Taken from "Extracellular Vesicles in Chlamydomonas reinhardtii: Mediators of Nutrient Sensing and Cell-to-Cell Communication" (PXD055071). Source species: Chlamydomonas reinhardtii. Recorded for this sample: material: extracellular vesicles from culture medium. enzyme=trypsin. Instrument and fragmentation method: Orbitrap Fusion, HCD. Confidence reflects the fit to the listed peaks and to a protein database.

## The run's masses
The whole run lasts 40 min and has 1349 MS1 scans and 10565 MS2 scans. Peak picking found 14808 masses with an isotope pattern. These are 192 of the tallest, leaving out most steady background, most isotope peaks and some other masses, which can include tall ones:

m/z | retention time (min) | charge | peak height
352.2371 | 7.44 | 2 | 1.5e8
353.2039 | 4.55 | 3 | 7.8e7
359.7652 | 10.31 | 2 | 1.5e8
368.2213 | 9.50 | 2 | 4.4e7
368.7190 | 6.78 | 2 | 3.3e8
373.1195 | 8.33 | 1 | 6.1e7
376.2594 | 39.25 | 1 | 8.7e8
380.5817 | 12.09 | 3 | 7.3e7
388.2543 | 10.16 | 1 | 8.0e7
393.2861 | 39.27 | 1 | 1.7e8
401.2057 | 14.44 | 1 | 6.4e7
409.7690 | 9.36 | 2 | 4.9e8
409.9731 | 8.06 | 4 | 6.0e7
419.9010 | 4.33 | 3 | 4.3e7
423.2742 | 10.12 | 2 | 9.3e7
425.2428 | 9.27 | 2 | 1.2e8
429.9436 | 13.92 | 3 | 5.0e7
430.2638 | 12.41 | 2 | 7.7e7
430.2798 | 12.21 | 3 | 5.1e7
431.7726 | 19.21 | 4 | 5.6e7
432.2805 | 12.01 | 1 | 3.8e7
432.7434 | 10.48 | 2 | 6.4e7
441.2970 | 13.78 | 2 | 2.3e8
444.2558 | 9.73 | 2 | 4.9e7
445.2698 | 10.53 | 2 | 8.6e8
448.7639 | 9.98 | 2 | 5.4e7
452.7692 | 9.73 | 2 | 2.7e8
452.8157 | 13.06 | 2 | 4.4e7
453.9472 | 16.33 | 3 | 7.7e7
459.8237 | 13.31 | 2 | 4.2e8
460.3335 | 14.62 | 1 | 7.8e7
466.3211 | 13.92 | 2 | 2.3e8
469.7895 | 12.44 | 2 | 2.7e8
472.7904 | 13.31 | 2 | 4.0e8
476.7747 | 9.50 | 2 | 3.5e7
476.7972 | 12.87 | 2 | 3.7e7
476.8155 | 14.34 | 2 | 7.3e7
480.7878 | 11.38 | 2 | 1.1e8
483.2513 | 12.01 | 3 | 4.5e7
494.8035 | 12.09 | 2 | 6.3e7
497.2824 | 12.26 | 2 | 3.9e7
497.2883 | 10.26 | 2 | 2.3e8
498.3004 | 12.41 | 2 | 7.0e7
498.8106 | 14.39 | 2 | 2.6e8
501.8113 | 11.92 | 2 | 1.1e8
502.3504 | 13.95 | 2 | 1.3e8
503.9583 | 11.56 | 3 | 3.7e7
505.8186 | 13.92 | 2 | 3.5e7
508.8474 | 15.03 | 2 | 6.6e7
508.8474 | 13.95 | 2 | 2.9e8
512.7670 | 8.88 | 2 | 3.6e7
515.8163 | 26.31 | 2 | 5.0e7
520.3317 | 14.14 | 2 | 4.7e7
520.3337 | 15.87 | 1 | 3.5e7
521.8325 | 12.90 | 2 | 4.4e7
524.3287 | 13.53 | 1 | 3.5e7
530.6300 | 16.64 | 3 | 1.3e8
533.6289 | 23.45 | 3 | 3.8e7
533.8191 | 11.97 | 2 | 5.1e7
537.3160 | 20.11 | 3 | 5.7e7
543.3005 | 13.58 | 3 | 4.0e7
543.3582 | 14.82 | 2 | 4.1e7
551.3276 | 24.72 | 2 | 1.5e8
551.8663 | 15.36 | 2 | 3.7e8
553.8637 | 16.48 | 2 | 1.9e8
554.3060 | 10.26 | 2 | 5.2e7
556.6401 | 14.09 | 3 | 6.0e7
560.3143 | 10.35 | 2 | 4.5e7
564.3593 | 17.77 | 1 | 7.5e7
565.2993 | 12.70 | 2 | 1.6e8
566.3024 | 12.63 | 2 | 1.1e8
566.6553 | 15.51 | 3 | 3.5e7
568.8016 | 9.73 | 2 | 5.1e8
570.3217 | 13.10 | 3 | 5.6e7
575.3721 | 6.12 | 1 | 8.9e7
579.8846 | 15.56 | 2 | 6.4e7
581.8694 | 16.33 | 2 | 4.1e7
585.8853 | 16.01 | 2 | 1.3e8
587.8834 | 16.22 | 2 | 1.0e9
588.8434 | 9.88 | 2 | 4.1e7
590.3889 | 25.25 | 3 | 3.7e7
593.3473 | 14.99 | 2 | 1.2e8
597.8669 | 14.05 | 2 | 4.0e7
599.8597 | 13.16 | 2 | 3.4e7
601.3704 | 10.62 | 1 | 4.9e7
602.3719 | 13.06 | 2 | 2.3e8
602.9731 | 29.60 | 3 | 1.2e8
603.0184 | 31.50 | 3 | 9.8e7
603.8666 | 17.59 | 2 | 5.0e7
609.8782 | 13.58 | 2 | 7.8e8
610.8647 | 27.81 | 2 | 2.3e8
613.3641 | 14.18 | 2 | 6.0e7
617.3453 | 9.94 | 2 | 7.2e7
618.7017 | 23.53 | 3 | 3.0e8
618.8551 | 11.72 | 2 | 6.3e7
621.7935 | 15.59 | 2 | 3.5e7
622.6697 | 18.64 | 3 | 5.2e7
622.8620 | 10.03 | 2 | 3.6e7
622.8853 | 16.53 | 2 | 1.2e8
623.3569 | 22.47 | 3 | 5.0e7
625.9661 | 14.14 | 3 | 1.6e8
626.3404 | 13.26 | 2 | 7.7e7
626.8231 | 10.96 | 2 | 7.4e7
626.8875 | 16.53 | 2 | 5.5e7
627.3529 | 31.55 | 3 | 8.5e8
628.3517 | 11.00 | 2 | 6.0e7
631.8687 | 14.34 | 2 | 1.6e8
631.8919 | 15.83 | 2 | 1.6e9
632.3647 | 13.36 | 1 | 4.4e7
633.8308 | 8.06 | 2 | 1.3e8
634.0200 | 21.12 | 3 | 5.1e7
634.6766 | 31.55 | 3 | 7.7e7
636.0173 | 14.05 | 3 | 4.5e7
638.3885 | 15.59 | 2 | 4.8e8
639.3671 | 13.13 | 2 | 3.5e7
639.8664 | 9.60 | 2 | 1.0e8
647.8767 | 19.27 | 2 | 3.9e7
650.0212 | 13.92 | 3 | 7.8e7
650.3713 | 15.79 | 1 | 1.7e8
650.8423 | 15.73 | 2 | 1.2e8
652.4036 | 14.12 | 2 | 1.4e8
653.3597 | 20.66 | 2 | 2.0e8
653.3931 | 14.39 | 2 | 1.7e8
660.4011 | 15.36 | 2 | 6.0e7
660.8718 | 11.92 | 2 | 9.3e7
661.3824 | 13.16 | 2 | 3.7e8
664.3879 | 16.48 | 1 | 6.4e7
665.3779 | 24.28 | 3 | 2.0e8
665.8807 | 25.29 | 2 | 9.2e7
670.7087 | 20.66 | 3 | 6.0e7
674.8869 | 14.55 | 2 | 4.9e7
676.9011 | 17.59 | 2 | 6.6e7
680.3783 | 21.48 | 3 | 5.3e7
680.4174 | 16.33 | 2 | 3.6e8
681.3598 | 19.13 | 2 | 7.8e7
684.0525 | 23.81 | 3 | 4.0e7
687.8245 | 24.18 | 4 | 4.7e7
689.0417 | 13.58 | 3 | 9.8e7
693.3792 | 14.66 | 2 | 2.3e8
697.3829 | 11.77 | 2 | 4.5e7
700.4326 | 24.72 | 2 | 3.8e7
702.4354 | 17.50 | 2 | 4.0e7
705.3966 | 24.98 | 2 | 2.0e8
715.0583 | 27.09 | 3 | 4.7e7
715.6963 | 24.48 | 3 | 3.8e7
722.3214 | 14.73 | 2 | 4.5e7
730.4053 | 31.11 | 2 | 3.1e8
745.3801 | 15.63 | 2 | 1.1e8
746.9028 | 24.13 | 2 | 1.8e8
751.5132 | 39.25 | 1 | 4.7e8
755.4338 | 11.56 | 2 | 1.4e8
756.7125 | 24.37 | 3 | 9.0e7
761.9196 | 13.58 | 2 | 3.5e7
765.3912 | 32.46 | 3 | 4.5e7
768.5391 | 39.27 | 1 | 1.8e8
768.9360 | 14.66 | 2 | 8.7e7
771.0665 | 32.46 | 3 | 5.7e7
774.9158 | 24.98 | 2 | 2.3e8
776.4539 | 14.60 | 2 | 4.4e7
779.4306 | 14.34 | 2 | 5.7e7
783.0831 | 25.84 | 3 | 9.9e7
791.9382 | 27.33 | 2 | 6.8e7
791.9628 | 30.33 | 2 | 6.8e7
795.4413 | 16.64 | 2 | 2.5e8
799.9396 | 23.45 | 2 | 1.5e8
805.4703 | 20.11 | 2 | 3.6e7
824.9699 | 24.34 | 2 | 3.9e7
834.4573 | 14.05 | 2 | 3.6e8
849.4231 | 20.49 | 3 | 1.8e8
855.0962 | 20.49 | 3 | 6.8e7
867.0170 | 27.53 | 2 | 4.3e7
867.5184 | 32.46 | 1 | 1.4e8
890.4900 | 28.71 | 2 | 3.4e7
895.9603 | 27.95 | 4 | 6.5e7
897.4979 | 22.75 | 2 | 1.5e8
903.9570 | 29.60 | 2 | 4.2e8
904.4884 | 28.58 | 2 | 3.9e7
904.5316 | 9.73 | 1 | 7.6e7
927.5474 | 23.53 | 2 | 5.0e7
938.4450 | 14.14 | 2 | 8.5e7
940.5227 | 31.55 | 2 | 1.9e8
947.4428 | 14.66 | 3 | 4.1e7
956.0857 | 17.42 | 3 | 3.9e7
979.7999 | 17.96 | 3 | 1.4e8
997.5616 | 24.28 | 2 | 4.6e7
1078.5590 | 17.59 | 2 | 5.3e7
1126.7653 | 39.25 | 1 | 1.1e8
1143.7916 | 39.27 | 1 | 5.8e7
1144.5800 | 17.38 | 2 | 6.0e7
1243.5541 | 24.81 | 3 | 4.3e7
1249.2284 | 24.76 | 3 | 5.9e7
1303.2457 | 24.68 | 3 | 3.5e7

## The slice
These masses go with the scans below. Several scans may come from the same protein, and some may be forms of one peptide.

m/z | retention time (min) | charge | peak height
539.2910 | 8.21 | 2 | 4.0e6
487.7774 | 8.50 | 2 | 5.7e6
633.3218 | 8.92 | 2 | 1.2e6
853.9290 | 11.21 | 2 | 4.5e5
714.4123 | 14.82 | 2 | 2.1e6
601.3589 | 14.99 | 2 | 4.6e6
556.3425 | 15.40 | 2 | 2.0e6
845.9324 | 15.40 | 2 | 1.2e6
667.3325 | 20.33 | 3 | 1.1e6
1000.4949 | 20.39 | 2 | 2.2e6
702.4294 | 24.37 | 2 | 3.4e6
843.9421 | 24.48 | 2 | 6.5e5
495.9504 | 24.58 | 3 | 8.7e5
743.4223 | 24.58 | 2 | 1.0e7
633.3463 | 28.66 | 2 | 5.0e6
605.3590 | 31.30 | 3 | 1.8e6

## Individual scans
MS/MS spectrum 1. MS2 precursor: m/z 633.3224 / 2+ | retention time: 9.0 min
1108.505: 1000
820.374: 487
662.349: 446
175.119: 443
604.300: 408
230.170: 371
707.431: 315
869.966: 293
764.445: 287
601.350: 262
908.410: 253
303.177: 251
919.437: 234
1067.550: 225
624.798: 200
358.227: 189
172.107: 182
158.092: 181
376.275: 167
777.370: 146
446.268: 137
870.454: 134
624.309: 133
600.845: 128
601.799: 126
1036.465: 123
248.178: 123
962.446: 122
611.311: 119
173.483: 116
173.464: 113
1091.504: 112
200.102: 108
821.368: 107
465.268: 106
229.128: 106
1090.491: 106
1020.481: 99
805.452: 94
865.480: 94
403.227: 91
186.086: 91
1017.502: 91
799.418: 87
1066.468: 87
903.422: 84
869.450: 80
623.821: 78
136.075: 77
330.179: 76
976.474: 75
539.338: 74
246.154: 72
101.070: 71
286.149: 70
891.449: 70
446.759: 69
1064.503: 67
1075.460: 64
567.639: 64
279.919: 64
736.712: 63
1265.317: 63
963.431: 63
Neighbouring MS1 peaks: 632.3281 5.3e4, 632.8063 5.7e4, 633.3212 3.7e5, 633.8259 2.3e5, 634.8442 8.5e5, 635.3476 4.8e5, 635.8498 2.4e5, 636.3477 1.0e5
Peptide: (+229.16)-QMDSEVTAR (confidence 95%)
From: V-type proton ATPase subunit a (CHLRE_09g402500v5, A8J1K0)
What each peak is: 820.37: b5, 662.35: y6, 175.12: y1, 604.30: b3, 230.17: cleaved tag, 908.41: y8, 919.44: b6, 624.80: precursor-NH3++, 358.23: b1, 158.09: y1-NH3, 777.37: y7, 446.27: y4, 624.31: precursor-H2O++, 1091.50: b8, 229.13: y2-NH3, 1020.48: b7, 330.18: y3-NH3, 246.15: y2, 101.07: imm. Q

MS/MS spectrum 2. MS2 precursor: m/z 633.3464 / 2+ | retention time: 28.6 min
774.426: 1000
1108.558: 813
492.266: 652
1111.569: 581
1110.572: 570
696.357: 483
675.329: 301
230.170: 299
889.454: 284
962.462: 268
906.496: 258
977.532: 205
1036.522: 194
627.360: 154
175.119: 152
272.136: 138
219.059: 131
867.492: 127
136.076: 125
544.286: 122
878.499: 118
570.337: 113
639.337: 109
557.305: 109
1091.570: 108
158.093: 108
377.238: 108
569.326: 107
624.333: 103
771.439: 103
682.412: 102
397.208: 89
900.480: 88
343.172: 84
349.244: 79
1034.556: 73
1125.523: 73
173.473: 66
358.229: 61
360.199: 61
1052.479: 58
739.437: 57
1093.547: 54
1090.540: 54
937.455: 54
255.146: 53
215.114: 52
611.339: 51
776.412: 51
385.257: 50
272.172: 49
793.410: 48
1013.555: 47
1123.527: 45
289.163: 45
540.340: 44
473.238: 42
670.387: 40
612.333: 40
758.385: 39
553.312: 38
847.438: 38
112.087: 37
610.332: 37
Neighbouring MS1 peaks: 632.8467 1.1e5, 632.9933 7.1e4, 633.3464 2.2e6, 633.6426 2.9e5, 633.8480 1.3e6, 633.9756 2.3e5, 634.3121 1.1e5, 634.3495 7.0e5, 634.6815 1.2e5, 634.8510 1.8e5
Peptide: (+229.16)-FDFGPLAGGR (confidence 99%)
From: Peptidase M11 gametolysin domain-containing protein (CHLRE_14g625850v5, A0A2K3CYA7)
What each peak is: 774.43: y8, 492.27: b2, 696.36: b4, 230.17: cleaved tag, 889.45: y9, 906.50: b6, 977.53: b7, 627.36: y7, 175.12: y1, 272.14: y3-NH3, 878.50: a6, 570.34: y6, 639.34: b3, 1091.57: b9, 158.09: y1-NH3, 377.24: b1, 343.17: y4-NH3, 349.24: a1, 1034.56: b8, 360.20: y4, 215.11: y2-NH3, 611.34: a3, 793.41: b5, 289.16: y3, 553.31: y6-NH3, 112.09: imm. R-NH3, 610.33: y7-NH3

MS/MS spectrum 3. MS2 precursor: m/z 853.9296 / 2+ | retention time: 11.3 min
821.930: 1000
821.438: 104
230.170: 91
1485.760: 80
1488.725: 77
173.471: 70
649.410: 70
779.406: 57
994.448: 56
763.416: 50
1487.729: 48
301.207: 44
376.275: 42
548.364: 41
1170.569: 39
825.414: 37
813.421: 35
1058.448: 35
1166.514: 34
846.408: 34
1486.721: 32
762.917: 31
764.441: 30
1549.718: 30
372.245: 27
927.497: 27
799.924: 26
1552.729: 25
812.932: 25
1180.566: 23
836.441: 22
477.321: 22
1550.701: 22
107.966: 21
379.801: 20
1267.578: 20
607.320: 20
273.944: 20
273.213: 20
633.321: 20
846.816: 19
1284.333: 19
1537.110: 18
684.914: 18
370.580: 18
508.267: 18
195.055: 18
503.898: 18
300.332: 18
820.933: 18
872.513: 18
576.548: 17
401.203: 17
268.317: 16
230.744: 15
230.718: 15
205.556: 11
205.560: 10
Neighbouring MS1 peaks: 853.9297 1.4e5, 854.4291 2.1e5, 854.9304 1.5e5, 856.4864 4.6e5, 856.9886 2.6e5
Peptide: (+229.16)-AATC(+57.02)M(+15.99)YDTATK(+229.16) (confidence 90%)
From: EGF-like domain-containing protein (CHLRE_15g635950v5, A0A2K3CWF9)
What each peak is: 821.93: precursor-CH4SO++, 230.17: cleaved tag, 649.41: y4, 994.45: b7-CH4SO, 301.21: b1, 376.28: y1, 548.36: y3, 1170.57: y8-CH4SO, 1058.45: b7, 764.44: y5, 372.25: b2, 927.50: y6, 477.32: y2, 1267.58: b10-CH4SO, 273.21: a1, 633.32: b4

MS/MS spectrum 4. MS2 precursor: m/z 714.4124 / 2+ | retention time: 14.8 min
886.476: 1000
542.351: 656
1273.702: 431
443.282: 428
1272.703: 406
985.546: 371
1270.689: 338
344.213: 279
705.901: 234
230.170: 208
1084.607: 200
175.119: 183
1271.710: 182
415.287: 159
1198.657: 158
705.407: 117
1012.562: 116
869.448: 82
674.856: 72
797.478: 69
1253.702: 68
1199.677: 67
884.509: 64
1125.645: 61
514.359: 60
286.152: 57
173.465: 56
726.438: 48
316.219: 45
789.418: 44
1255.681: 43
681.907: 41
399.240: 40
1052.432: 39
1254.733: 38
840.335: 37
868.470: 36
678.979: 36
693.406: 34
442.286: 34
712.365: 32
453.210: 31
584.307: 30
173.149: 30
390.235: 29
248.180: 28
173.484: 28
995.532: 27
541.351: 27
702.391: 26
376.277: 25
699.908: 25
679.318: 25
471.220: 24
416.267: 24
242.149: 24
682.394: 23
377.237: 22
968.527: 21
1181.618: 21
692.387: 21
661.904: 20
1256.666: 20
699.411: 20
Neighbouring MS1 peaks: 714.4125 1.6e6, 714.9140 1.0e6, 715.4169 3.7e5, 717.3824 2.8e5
Peptide: (+229.16)-NVVPSASQLQR (confidence 99%)
From: Chitinase (CHLRE_01g002787v5, A0A2K3E4S5)
What each peak is: 886.48: y8, 542.35: b3, 443.28: b2, 985.55: y9, 344.21: b1, 705.90: precursor-NH3++, 230.17: cleaved tag, 1084.61: y10, 175.12: y1, 415.29: a2, 705.41: precursor-H2O++, 1012.56: b8, 869.45: y8-NH3, 797.48: b6, 1253.70: b10, 884.51: b7, 1125.65: b9, 514.36: a3, 286.15: y2-NH3, 726.44: b5, 316.22: a1, 789.42: y7, 399.24: y3-NH3, 868.47: y8-H2O, 584.31: int(PSASQL), 995.53: b8-NH3, 702.39: y6, 471.22: int(PSASQ), 416.27: y3, 242.15: int(QL), 968.53: y9-NH3

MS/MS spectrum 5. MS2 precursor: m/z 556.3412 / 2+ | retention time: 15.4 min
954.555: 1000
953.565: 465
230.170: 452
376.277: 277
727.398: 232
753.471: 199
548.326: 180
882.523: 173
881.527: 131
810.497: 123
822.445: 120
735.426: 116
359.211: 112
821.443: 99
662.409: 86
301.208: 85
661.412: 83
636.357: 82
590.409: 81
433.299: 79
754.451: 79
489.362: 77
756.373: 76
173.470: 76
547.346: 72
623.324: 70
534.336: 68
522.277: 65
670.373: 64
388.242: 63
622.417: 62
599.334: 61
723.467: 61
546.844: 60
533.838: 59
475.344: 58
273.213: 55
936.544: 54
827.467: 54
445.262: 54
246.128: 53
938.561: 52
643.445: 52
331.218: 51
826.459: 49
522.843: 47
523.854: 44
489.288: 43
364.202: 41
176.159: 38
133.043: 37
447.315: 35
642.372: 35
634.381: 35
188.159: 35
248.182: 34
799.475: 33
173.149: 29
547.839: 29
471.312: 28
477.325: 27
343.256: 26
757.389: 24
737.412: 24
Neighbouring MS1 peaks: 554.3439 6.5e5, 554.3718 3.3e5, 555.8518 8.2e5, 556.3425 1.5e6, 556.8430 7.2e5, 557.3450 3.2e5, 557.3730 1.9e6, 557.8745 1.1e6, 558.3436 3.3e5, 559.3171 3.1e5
Peptide: none found

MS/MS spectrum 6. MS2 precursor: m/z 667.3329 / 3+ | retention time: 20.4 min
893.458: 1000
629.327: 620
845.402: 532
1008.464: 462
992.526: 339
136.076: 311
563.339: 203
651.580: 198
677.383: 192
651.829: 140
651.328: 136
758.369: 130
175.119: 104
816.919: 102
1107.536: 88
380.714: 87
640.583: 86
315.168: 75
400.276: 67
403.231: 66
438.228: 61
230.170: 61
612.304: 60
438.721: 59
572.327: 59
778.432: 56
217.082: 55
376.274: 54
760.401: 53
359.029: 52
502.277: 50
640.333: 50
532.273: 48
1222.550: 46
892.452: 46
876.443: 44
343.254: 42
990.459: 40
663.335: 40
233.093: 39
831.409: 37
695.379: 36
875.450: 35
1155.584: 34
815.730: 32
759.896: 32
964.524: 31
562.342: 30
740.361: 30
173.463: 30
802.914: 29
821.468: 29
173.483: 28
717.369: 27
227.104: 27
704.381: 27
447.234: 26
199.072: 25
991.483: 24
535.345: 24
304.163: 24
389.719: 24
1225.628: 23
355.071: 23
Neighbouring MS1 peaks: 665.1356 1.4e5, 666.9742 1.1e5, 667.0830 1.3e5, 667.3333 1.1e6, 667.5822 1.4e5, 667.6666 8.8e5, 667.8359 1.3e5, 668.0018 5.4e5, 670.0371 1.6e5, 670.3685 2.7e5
Peptide: (+229.16)-IGYNTDVYSEPEVER (confidence 99%)
From: 3-isopropylmalate dehydrogenase (CHLRE_07g325400v5, A8I7N8)
What each peak is: 893.46: b6, 629.33: y5, 845.40: y7, 1008.46: y8, 992.53: b7, 136.08: imm. Y, 563.34: b3, 677.38: b4, 758.37: y6, 175.12: y1, 1107.54: y9, 315.17: y5++, 400.28: b2, 403.23: y3, 230.17: cleaved tag, 612.30: y5-NH3, 778.43: b5, 217.08: int(TD), 532.27: y4, 1222.55: y10, 343.25: b1, 990.46: y8-H2O, 875.45: b6-H2O, 1155.58: b8, 740.36: y6-H2O, 227.10: int(EP), 199.07: int(TD-H2O), 535.35: a3, 304.16: y2

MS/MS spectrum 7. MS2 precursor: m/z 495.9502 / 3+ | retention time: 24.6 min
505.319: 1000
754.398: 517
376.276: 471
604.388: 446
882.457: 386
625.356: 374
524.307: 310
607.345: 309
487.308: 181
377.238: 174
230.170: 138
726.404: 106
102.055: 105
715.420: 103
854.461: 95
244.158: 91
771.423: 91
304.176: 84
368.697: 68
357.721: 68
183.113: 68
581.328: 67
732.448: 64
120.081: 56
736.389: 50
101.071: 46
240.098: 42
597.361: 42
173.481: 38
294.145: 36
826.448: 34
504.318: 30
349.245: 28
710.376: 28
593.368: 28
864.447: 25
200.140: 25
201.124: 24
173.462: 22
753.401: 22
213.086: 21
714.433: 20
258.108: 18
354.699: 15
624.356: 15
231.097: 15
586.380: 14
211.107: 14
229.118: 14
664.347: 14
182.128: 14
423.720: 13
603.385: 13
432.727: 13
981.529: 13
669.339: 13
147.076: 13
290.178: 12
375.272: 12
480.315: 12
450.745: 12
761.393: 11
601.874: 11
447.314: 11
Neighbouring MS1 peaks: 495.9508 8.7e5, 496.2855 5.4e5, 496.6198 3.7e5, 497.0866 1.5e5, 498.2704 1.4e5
Peptide: (+229.16)-FFTEQVEK(+229.16) (confidence 99%)
From: V-type proton ATPase subunit a (CHLRE_09g402500v5, A8J1K0)
What each peak is: 505.32: y2, 754.40: b4, 376.28: y1, 604.39: y3, 882.46: b5, 625.36: b3, 524.31: b2, 607.35: b3-H2O, 487.31: y2-H2O, 377.24: b1, 230.17: cleaved tag, 726.40: a4, 102.06: imm. E, 715.42: y4-NH3, 854.46: a5, 244.16: y2-H2O++, 357.72: y4-H2O++, 732.45: y4, 120.08: imm. F, 736.39: b4-H2O, 101.07: imm. Q, 240.10: int(EQ-H2O), 597.36: a3, 349.25: a1, 864.45: b5-H2O, 201.12: int(VE-CO), 213.09: int(TE-H2O), 714.43: y4-H2O, 258.11: int(EQ), 231.10: int(TE), 586.38: y3-H2O, 211.11: int(VE-H2O), 229.12: int(VE), 981.53: b6

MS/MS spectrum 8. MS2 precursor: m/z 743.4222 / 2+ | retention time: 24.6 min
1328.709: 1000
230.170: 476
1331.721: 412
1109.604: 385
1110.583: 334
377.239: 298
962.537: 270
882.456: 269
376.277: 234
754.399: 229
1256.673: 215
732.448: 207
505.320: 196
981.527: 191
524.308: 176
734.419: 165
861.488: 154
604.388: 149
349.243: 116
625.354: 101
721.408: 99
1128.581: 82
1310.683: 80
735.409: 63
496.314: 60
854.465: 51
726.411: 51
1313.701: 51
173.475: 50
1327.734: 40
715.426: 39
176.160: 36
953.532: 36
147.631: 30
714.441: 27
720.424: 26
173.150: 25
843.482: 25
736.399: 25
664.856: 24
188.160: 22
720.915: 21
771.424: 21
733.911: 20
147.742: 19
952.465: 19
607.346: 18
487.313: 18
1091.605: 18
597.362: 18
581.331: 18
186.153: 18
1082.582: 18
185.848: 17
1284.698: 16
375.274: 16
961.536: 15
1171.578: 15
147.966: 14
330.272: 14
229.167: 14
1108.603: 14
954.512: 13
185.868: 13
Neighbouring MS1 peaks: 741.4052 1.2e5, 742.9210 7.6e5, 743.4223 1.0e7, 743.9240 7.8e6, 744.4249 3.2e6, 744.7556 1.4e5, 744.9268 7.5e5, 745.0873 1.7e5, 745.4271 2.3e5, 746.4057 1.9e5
The same neutral mass as scan 7, in a different charge state and at about the same time. Shared peaks include scan 7's b3, b4, b5, b6, y1, y2, y3 and y4.
Peptide: (+229.16)-FFTEQVEK(+229.16) (confidence 99%)
From: V-type proton ATPase subunit a (CHLRE_09g402500v5, A8J1K0)
What each peak is: 230.17: cleaved tag, 1109.60: y7, 377.24: b1, 962.54: y6, 882.46: b5, 376.28: y1, 754.40: b4, 732.45: y4, 505.32: y2, 981.53: b6, 524.31: b2, 734.42: precursor-H2O++, 861.49: y5, 604.39: y3, 349.24: a1, 625.35: b3, 496.31: a2, 854.47: a5, 715.43: y4-NH3, 953.53: a6, 714.44: y4-H2O, 843.48: y5-H2O, 607.35: b3-H2O, 487.31: y2-H2O, 1091.61: y7-H2O, 597.36: a3

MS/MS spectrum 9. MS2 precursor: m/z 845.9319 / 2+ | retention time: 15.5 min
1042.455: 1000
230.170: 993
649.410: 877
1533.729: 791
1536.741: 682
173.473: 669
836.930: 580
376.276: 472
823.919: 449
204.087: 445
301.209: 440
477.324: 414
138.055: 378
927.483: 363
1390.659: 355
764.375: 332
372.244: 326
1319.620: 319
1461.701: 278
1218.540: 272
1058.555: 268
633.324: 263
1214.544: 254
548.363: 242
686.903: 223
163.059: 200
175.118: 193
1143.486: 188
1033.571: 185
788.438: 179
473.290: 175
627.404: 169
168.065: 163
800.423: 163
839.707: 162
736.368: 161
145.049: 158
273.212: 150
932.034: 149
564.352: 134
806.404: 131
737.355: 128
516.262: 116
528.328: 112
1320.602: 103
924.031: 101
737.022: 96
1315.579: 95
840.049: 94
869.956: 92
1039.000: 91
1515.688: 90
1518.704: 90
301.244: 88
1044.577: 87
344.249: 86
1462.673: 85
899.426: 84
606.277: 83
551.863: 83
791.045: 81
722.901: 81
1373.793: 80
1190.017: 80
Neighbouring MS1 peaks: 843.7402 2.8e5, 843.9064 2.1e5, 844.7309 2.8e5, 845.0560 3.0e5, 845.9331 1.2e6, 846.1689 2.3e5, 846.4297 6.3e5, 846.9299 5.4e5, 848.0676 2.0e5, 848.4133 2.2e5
Against scan 3, this peptide measures about 16.00 Da lighter. Recurring here: scan 3's b1, b2, b4, y1, y2, y3 and y4. Shifted by that mass: scan 3's b7 to 1042.46.
Peptide: (+229.16)-AATC(+57.02)MYDTATK(+229.16) (confidence 99%)
From: EGF-like domain-containing protein (CHLRE_15g635950v5, A0A2K3CWF9)
What each peak is: 1042.46: b7, 230.17: cleaved tag, 649.41: y4, 836.93: precursor-H2O++, 376.28: y1, 301.21: b1, 477.32: y2, 1390.66: y10, 764.38: b5, 372.24: b2, 1319.62: y9, 1058.56: y7, 633.32: b4, 1214.54: b9, 548.36: y3, 1143.49: b8, 473.29: b3, 736.37: a5, 273.21: a1, 1315.58: b10, 344.25: a2

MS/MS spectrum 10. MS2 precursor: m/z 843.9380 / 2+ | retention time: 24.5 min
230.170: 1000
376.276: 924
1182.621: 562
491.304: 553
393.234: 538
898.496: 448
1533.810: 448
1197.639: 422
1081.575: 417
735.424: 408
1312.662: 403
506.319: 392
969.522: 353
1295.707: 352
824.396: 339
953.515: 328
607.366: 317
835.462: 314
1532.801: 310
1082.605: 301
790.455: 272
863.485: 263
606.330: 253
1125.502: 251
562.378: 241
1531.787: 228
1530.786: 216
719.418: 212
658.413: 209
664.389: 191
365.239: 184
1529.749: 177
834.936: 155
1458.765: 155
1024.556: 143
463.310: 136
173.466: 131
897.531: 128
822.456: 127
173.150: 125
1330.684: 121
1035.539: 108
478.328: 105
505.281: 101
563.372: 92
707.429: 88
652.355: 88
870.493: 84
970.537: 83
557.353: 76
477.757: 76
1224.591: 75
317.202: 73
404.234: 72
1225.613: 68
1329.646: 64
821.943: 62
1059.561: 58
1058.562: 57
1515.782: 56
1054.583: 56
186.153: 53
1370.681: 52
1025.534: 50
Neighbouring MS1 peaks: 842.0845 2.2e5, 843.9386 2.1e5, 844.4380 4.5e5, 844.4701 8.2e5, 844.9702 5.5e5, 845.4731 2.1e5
Peptide: (+229.16)-SSTFGDWDVSK(+229.16) (confidence 99%)
From: Uncharacterized protein (CHLRE_06g251000v5, A8HYQ6)
What each peak is: 230.17: cleaved tag, 376.28: y1, 1182.62: y8, 824.40: b6, 863.49: y5, 1125.50: b8, 562.38: y3, 834.94: precursor-H2O++, 463.31: y2, 1035.54: y7, 505.28: b3, 652.36: b4, 1224.59: b9, 317.20: b1, 404.23: b2, 1370.68: y10

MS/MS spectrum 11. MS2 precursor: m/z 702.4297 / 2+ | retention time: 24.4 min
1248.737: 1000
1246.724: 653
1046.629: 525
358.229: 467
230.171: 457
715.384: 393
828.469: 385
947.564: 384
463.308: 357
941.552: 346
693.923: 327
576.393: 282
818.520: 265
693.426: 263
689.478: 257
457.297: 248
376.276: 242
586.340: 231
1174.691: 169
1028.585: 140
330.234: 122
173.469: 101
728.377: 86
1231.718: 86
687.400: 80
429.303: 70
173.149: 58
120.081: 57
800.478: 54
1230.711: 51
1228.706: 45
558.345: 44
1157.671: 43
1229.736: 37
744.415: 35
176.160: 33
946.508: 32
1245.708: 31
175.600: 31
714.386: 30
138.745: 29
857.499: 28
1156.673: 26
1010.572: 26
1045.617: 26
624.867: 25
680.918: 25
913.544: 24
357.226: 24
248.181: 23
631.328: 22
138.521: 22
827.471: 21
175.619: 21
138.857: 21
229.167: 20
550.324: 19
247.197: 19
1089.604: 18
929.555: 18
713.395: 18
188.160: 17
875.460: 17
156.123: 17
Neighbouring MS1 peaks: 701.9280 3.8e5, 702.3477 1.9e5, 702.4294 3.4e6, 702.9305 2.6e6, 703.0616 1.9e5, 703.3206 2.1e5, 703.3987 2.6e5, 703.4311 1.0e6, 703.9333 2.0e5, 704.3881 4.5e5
Peptide: (+229.16)-QVEELLSK(+229.16) (confidence 99%)
From: Uncharacterized protein (CHLRE_04g215250v5, A0A2K3DTS5)
What each peak is: 1046.63: y7, 358.23: b1, 230.17: cleaved tag, 715.38: b4, 828.47: b5, 947.56: y6, 463.31: y2, 941.55: b6, 693.92: precursor-NH3++, 576.39: y3, 818.52: y5, 693.43: precursor-H2O++, 689.48: y4, 457.30: b2, 376.28: y1, 586.34: b3, 1028.59: b7, 330.23: a1, 429.30: a2, 800.48: a5, 558.35: a3, 1010.57: b7-H2O, 929.56: y6-H2O

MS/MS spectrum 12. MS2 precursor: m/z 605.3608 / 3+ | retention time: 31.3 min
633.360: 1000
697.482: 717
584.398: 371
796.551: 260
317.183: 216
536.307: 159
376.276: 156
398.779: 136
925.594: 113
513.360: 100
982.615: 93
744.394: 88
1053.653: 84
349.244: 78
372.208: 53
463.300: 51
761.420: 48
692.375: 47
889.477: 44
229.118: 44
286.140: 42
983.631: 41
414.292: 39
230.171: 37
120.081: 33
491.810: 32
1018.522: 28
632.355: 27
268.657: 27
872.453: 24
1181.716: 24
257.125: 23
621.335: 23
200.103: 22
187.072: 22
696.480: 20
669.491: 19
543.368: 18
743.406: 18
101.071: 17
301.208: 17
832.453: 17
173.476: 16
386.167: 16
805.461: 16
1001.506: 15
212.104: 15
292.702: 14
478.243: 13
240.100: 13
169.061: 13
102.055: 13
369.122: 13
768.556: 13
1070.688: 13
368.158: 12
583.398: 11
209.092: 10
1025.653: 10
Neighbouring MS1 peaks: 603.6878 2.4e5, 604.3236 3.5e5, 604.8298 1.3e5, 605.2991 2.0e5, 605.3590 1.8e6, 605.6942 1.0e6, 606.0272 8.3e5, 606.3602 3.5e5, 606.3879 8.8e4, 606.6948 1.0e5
Peptide: (+229.16)-ALVALVEGAQPC(+57.02)K(+229.16) (confidence 99%)
From: Uncharacterized protein (CHLRE_04g215250v5, A0A2K3DTS5)
What each peak is: 633.36: y3, 697.48: b5, 584.40: b4, 796.55: b6, 317.18: y3++, 536.31: y2, 376.28: y1, 925.59: b7, 513.36: b3, 982.62: b8, 744.39: y4-NH3, 1053.65: b9, 761.42: y4, 692.38: y11-NH3++, 889.48: y6, 229.12: int(VE), 286.14: int(VEG), 414.29: b2, 230.17: cleaved tag, 1018.52: y7, 268.66: y2++, 872.45: y6-NH3, 1181.72: b10, 257.13: int(GAQ), 200.10: int(AQ), 187.07: int(EG), 669.49: a5, 743.41: y4-H2O, 101.07: imm. Q, 301.21: b1, 832.45: y5, 386.17: int(EGAQ), 169.06: int(EG-H2O), 102.06: imm. E, 768.56: a6, 1025.65: a9

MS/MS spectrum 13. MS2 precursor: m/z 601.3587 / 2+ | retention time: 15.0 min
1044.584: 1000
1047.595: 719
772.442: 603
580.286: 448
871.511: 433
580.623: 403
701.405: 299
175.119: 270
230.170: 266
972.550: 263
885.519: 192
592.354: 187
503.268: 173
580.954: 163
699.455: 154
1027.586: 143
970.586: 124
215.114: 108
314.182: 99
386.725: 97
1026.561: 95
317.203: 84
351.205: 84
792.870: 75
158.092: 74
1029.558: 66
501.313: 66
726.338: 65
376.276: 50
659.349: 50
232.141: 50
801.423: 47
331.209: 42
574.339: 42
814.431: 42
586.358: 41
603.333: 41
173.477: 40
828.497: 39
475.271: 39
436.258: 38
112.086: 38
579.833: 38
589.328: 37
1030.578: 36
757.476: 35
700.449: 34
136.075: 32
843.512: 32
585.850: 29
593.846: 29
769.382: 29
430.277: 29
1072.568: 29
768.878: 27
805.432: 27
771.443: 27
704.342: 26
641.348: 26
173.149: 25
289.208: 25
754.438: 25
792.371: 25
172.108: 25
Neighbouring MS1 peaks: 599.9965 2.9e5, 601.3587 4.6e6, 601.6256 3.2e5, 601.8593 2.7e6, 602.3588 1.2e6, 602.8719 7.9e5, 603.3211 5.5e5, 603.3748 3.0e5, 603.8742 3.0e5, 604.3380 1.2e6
Peptide: (+229.16)-SGEVVAVVGR (confidence 99%)
From: Putative ABC transporter (CrMRP2, Q50JT7)
What each peak is: 772.44: b6, 871.51: b7, 701.41: b5, 175.12: y1, 230.17: cleaved tag, 885.52: y9, 592.35: precursor-H2O++, 503.27: b3, 699.46: y7, 970.59: b8, 215.11: y2-NH3, 314.18: y3-NH3, 317.20: b1, 158.09: y1-NH3, 501.31: y5, 232.14: y2, 331.21: y3, 828.50: y8, 475.27: a3, 112.09: imm. R-NH3, 843.51: a7, 430.28: y4, 289.21: a1, 754.44: b6-H2O

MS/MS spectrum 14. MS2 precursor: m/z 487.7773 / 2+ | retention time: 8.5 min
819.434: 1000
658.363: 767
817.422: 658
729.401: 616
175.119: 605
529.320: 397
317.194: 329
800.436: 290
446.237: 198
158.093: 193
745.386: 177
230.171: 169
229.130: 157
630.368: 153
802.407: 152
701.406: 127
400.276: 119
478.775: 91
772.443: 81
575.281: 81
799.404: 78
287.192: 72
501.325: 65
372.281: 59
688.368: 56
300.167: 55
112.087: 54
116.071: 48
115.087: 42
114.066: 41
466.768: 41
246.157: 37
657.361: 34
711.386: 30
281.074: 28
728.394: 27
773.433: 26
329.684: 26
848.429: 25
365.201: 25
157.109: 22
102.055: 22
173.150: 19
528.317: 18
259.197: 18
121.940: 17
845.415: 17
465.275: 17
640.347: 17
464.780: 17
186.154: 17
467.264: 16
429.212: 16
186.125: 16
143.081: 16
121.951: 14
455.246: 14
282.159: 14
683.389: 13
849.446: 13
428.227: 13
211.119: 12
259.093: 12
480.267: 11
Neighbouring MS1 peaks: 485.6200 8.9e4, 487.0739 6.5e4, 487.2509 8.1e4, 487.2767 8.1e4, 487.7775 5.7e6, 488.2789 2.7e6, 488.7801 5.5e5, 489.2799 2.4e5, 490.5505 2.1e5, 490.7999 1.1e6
Peptide: (+229.16)-GLEEAAR (confidence 95%)
From: Uncharacterized protein (CHLRE_04g215250v5, A0A2K3DTS5)
What each peak is: 658.36: b4, 729.40: b5, 175.12: y1, 529.32: b3, 317.19: y3, 800.44: b6, 446.24: y4, 158.09: y1-NH3, 230.17: cleaved tag, 229.13: y2-NH3, 630.37: a4, 701.41: a5, 400.28: b2, 478.78: precursor-H2O++, 772.44: a6, 575.28: y5, 287.19: b1, 501.33: a3, 372.28: a2, 688.37: y6, 300.17: y3-NH3, 112.09: imm. R-NH3, 115.09: int(AA-CO), 246.16: y2, 711.39: b5-H2O, 157.11: y1-H2O, 102.06: imm. E, 259.20: a1, 640.35: b4-H2O, 429.21: y4-NH3, 143.08: int(AA), 428.23: y4-H2O, 259.09: int(EE)

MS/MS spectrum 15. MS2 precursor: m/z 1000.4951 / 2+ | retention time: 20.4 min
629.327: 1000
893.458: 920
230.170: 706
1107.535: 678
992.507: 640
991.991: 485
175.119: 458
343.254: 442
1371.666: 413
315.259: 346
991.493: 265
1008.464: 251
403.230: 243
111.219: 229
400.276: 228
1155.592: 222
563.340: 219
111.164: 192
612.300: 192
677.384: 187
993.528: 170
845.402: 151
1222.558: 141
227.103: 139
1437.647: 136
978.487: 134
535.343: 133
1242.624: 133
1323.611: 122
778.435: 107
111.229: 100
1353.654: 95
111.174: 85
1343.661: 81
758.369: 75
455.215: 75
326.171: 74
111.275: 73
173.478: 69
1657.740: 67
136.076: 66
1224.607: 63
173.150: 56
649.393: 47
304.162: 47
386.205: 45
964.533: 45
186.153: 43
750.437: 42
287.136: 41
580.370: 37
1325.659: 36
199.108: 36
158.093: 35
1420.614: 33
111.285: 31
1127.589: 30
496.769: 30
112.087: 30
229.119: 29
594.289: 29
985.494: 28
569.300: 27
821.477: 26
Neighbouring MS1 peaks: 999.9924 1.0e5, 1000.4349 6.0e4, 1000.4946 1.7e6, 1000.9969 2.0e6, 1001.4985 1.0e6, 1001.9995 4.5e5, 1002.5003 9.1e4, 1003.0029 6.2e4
The same neutral mass as scan 6, at another charge and at about the same time. The peaks in common include that scan's y2, y3, y5, y6, y7, y8, y9 and y10.
Peptide: (+229.16)-IGYNTDVYSEPEVER (confidence 99%)
From: 3-isopropylmalate dehydrogenase (CHLRE_07g325400v5, A8I7N8)
What each peak is: 629.33: y5, 893.46: b6, 230.17: cleaved tag, 1107.54: y9, 991.99: precursor-NH3++, 175.12: y1, 343.25: b1, 1371.67: b10, 315.26: a1, 991.49: precursor-H2O++, 1008.46: y8, 403.23: y3, 400.28: b2, 1155.59: b8, 563.34: b3, 612.30: y5-NH3, 677.38: b4, 845.40: y7, 1222.56: y10, 227.10: int(EP), 1437.65: y12, 535.34: a3, 1242.62: b9, 1323.61: y11, 778.44: b5, 1353.65: b10-H2O, 758.37: y6, 455.22: int(EPEV), 326.17: int(PEV), 1657.74: y14, 136.08: imm. Y, 1224.61: b9-H2O, 304.16: y2, 386.21: y3-NH3, 750.44: a5, 287.14: y2-NH3, 199.11: int(EP-CO), 158.09: y1-NH3, 1420.61: y12-NH3, 1127.59: a8, 112.09: imm. R-NH3, 229.12: int(EV)

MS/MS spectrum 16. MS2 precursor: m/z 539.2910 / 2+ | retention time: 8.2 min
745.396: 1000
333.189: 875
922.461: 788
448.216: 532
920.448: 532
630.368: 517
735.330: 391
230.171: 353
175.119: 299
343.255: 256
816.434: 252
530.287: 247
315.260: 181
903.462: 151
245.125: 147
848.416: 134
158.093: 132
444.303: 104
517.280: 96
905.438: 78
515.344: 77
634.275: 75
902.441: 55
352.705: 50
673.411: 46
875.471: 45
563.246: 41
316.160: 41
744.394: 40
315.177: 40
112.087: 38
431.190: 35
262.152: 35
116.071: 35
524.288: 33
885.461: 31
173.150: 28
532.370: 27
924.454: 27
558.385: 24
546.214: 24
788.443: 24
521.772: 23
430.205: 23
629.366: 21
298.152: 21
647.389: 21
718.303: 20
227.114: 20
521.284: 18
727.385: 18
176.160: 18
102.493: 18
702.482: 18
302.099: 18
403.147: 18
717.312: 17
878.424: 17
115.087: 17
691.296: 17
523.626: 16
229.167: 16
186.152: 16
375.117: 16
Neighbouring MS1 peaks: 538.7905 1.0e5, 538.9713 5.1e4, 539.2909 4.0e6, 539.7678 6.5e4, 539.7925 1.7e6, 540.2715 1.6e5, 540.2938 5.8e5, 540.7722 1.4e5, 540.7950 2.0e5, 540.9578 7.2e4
Peptide: (+229.16)-ITADDASR (confidence 99%)
From: Uncharacterized protein (CHLRE_04g215250v5, A0A2K3DTS5)
What each peak is: 745.40: b5, 333.19: y3, 448.22: y4, 630.37: b4, 735.33: y7, 230.17: cleaved tag, 175.12: y1, 343.26: b1, 816.43: b6, 530.29: precursor-H2O++, 315.26: a1, 903.46: b7, 245.13: y2-NH3, 158.09: y1-NH3, 444.30: b2, 515.34: b3, 634.28: y6, 875.47: a7, 563.25: y5, 316.16: y3-NH3, 315.18: y3-H2O, 112.09: imm. R-NH3, 431.19: y4-NH3, 262.15: y2, 885.46: b7-H2O, 546.21: y5-NH3, 788.44: a6, 430.21: y4-H2O, 718.30: y7-NH3, 727.39: b5-H2O, 302.10: int(ADD), 403.15: int(TADD), 717.31: y7-H2O

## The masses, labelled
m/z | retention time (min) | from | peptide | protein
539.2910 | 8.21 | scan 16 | (+229.16)-ITADDASR | Uncharacterized protein (A0A2K3DTS5)
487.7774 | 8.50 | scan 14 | (+229.16)-GLEEAAR | Uncharacterized protein (A0A2K3DTS5)
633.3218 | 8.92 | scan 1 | (+229.16)-QMDSEVTAR | V-type proton ATPase subunit a (A8J1K0)
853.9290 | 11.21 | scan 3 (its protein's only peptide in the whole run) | (+229.16)-AATC(+57.02)M(+15.99)YDTATK(+229.16) | EGF-like domain-containing protein (A0A2K3CWF9) (rests on one peptide)
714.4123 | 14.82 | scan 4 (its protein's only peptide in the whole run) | (+229.16)-NVVPSASQLQR | Chitinase (A0A2K3E4S5) (rests on one peptide)
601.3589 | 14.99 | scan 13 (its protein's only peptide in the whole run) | (+229.16)-SGEVVAVVGR | CrMRP2 (rests on one peptide)
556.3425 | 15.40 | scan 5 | unknown | -
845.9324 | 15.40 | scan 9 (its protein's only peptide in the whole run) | (+229.16)-AATC(+57.02)MYDTATK(+229.16) | EGF-like domain-containing protein (A0A2K3CWF9) (rests on one peptide)
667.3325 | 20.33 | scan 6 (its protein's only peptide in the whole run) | (+229.16)-IGYNTDVYSEPEVER | 3-isopropylmalate dehydrogenase (A8I7N8) (rests on one peptide)
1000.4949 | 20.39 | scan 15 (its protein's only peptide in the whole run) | (+229.16)-IGYNTDVYSEPEVER | 3-isopropylmalate dehydrogenase (A8I7N8) (rests on one peptide)
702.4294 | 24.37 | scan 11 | (+229.16)-QVEELLSK(+229.16) | Uncharacterized protein (A0A2K3DTS5)
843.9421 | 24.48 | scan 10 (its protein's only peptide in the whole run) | (+229.16)-SSTFGDWDVSK(+229.16) | Uncharacterized protein (A8HYQ6) (rests on one peptide)
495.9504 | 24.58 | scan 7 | (+229.16)-FFTEQVEK(+229.16) | V-type proton ATPase subunit a (A8J1K0)
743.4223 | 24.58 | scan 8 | (+229.16)-FFTEQVEK(+229.16) | V-type proton ATPase subunit a (A8J1K0)
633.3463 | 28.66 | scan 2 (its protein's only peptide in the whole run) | (+229.16)-FDFGPLAGGR | Peptidase M11 gametolysin domain-containing protein (A0A2K3CYA7) (rests on one peptide)
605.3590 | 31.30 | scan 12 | (+229.16)-ALVALVEGAQPC(+57.02)K(+229.16) | Uncharacterized protein (A0A2K3DTS5)

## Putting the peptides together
- Scans 1, 7 and 8: 2 peptides of V-type proton ATPase subunit a (CHLRE_09g402500v5, A8J1K0). These scans cover residues 77-84 and 267-275 of its 862 residues.
- Scans 11, 12, 14 and 16: 4 peptides of Uncharacterized protein (CHLRE_04g215250v5, A0A2K3DTS5). These scans cover residues 1065-1072, 1531-1551 and 2057-2063 of its 2462 residues.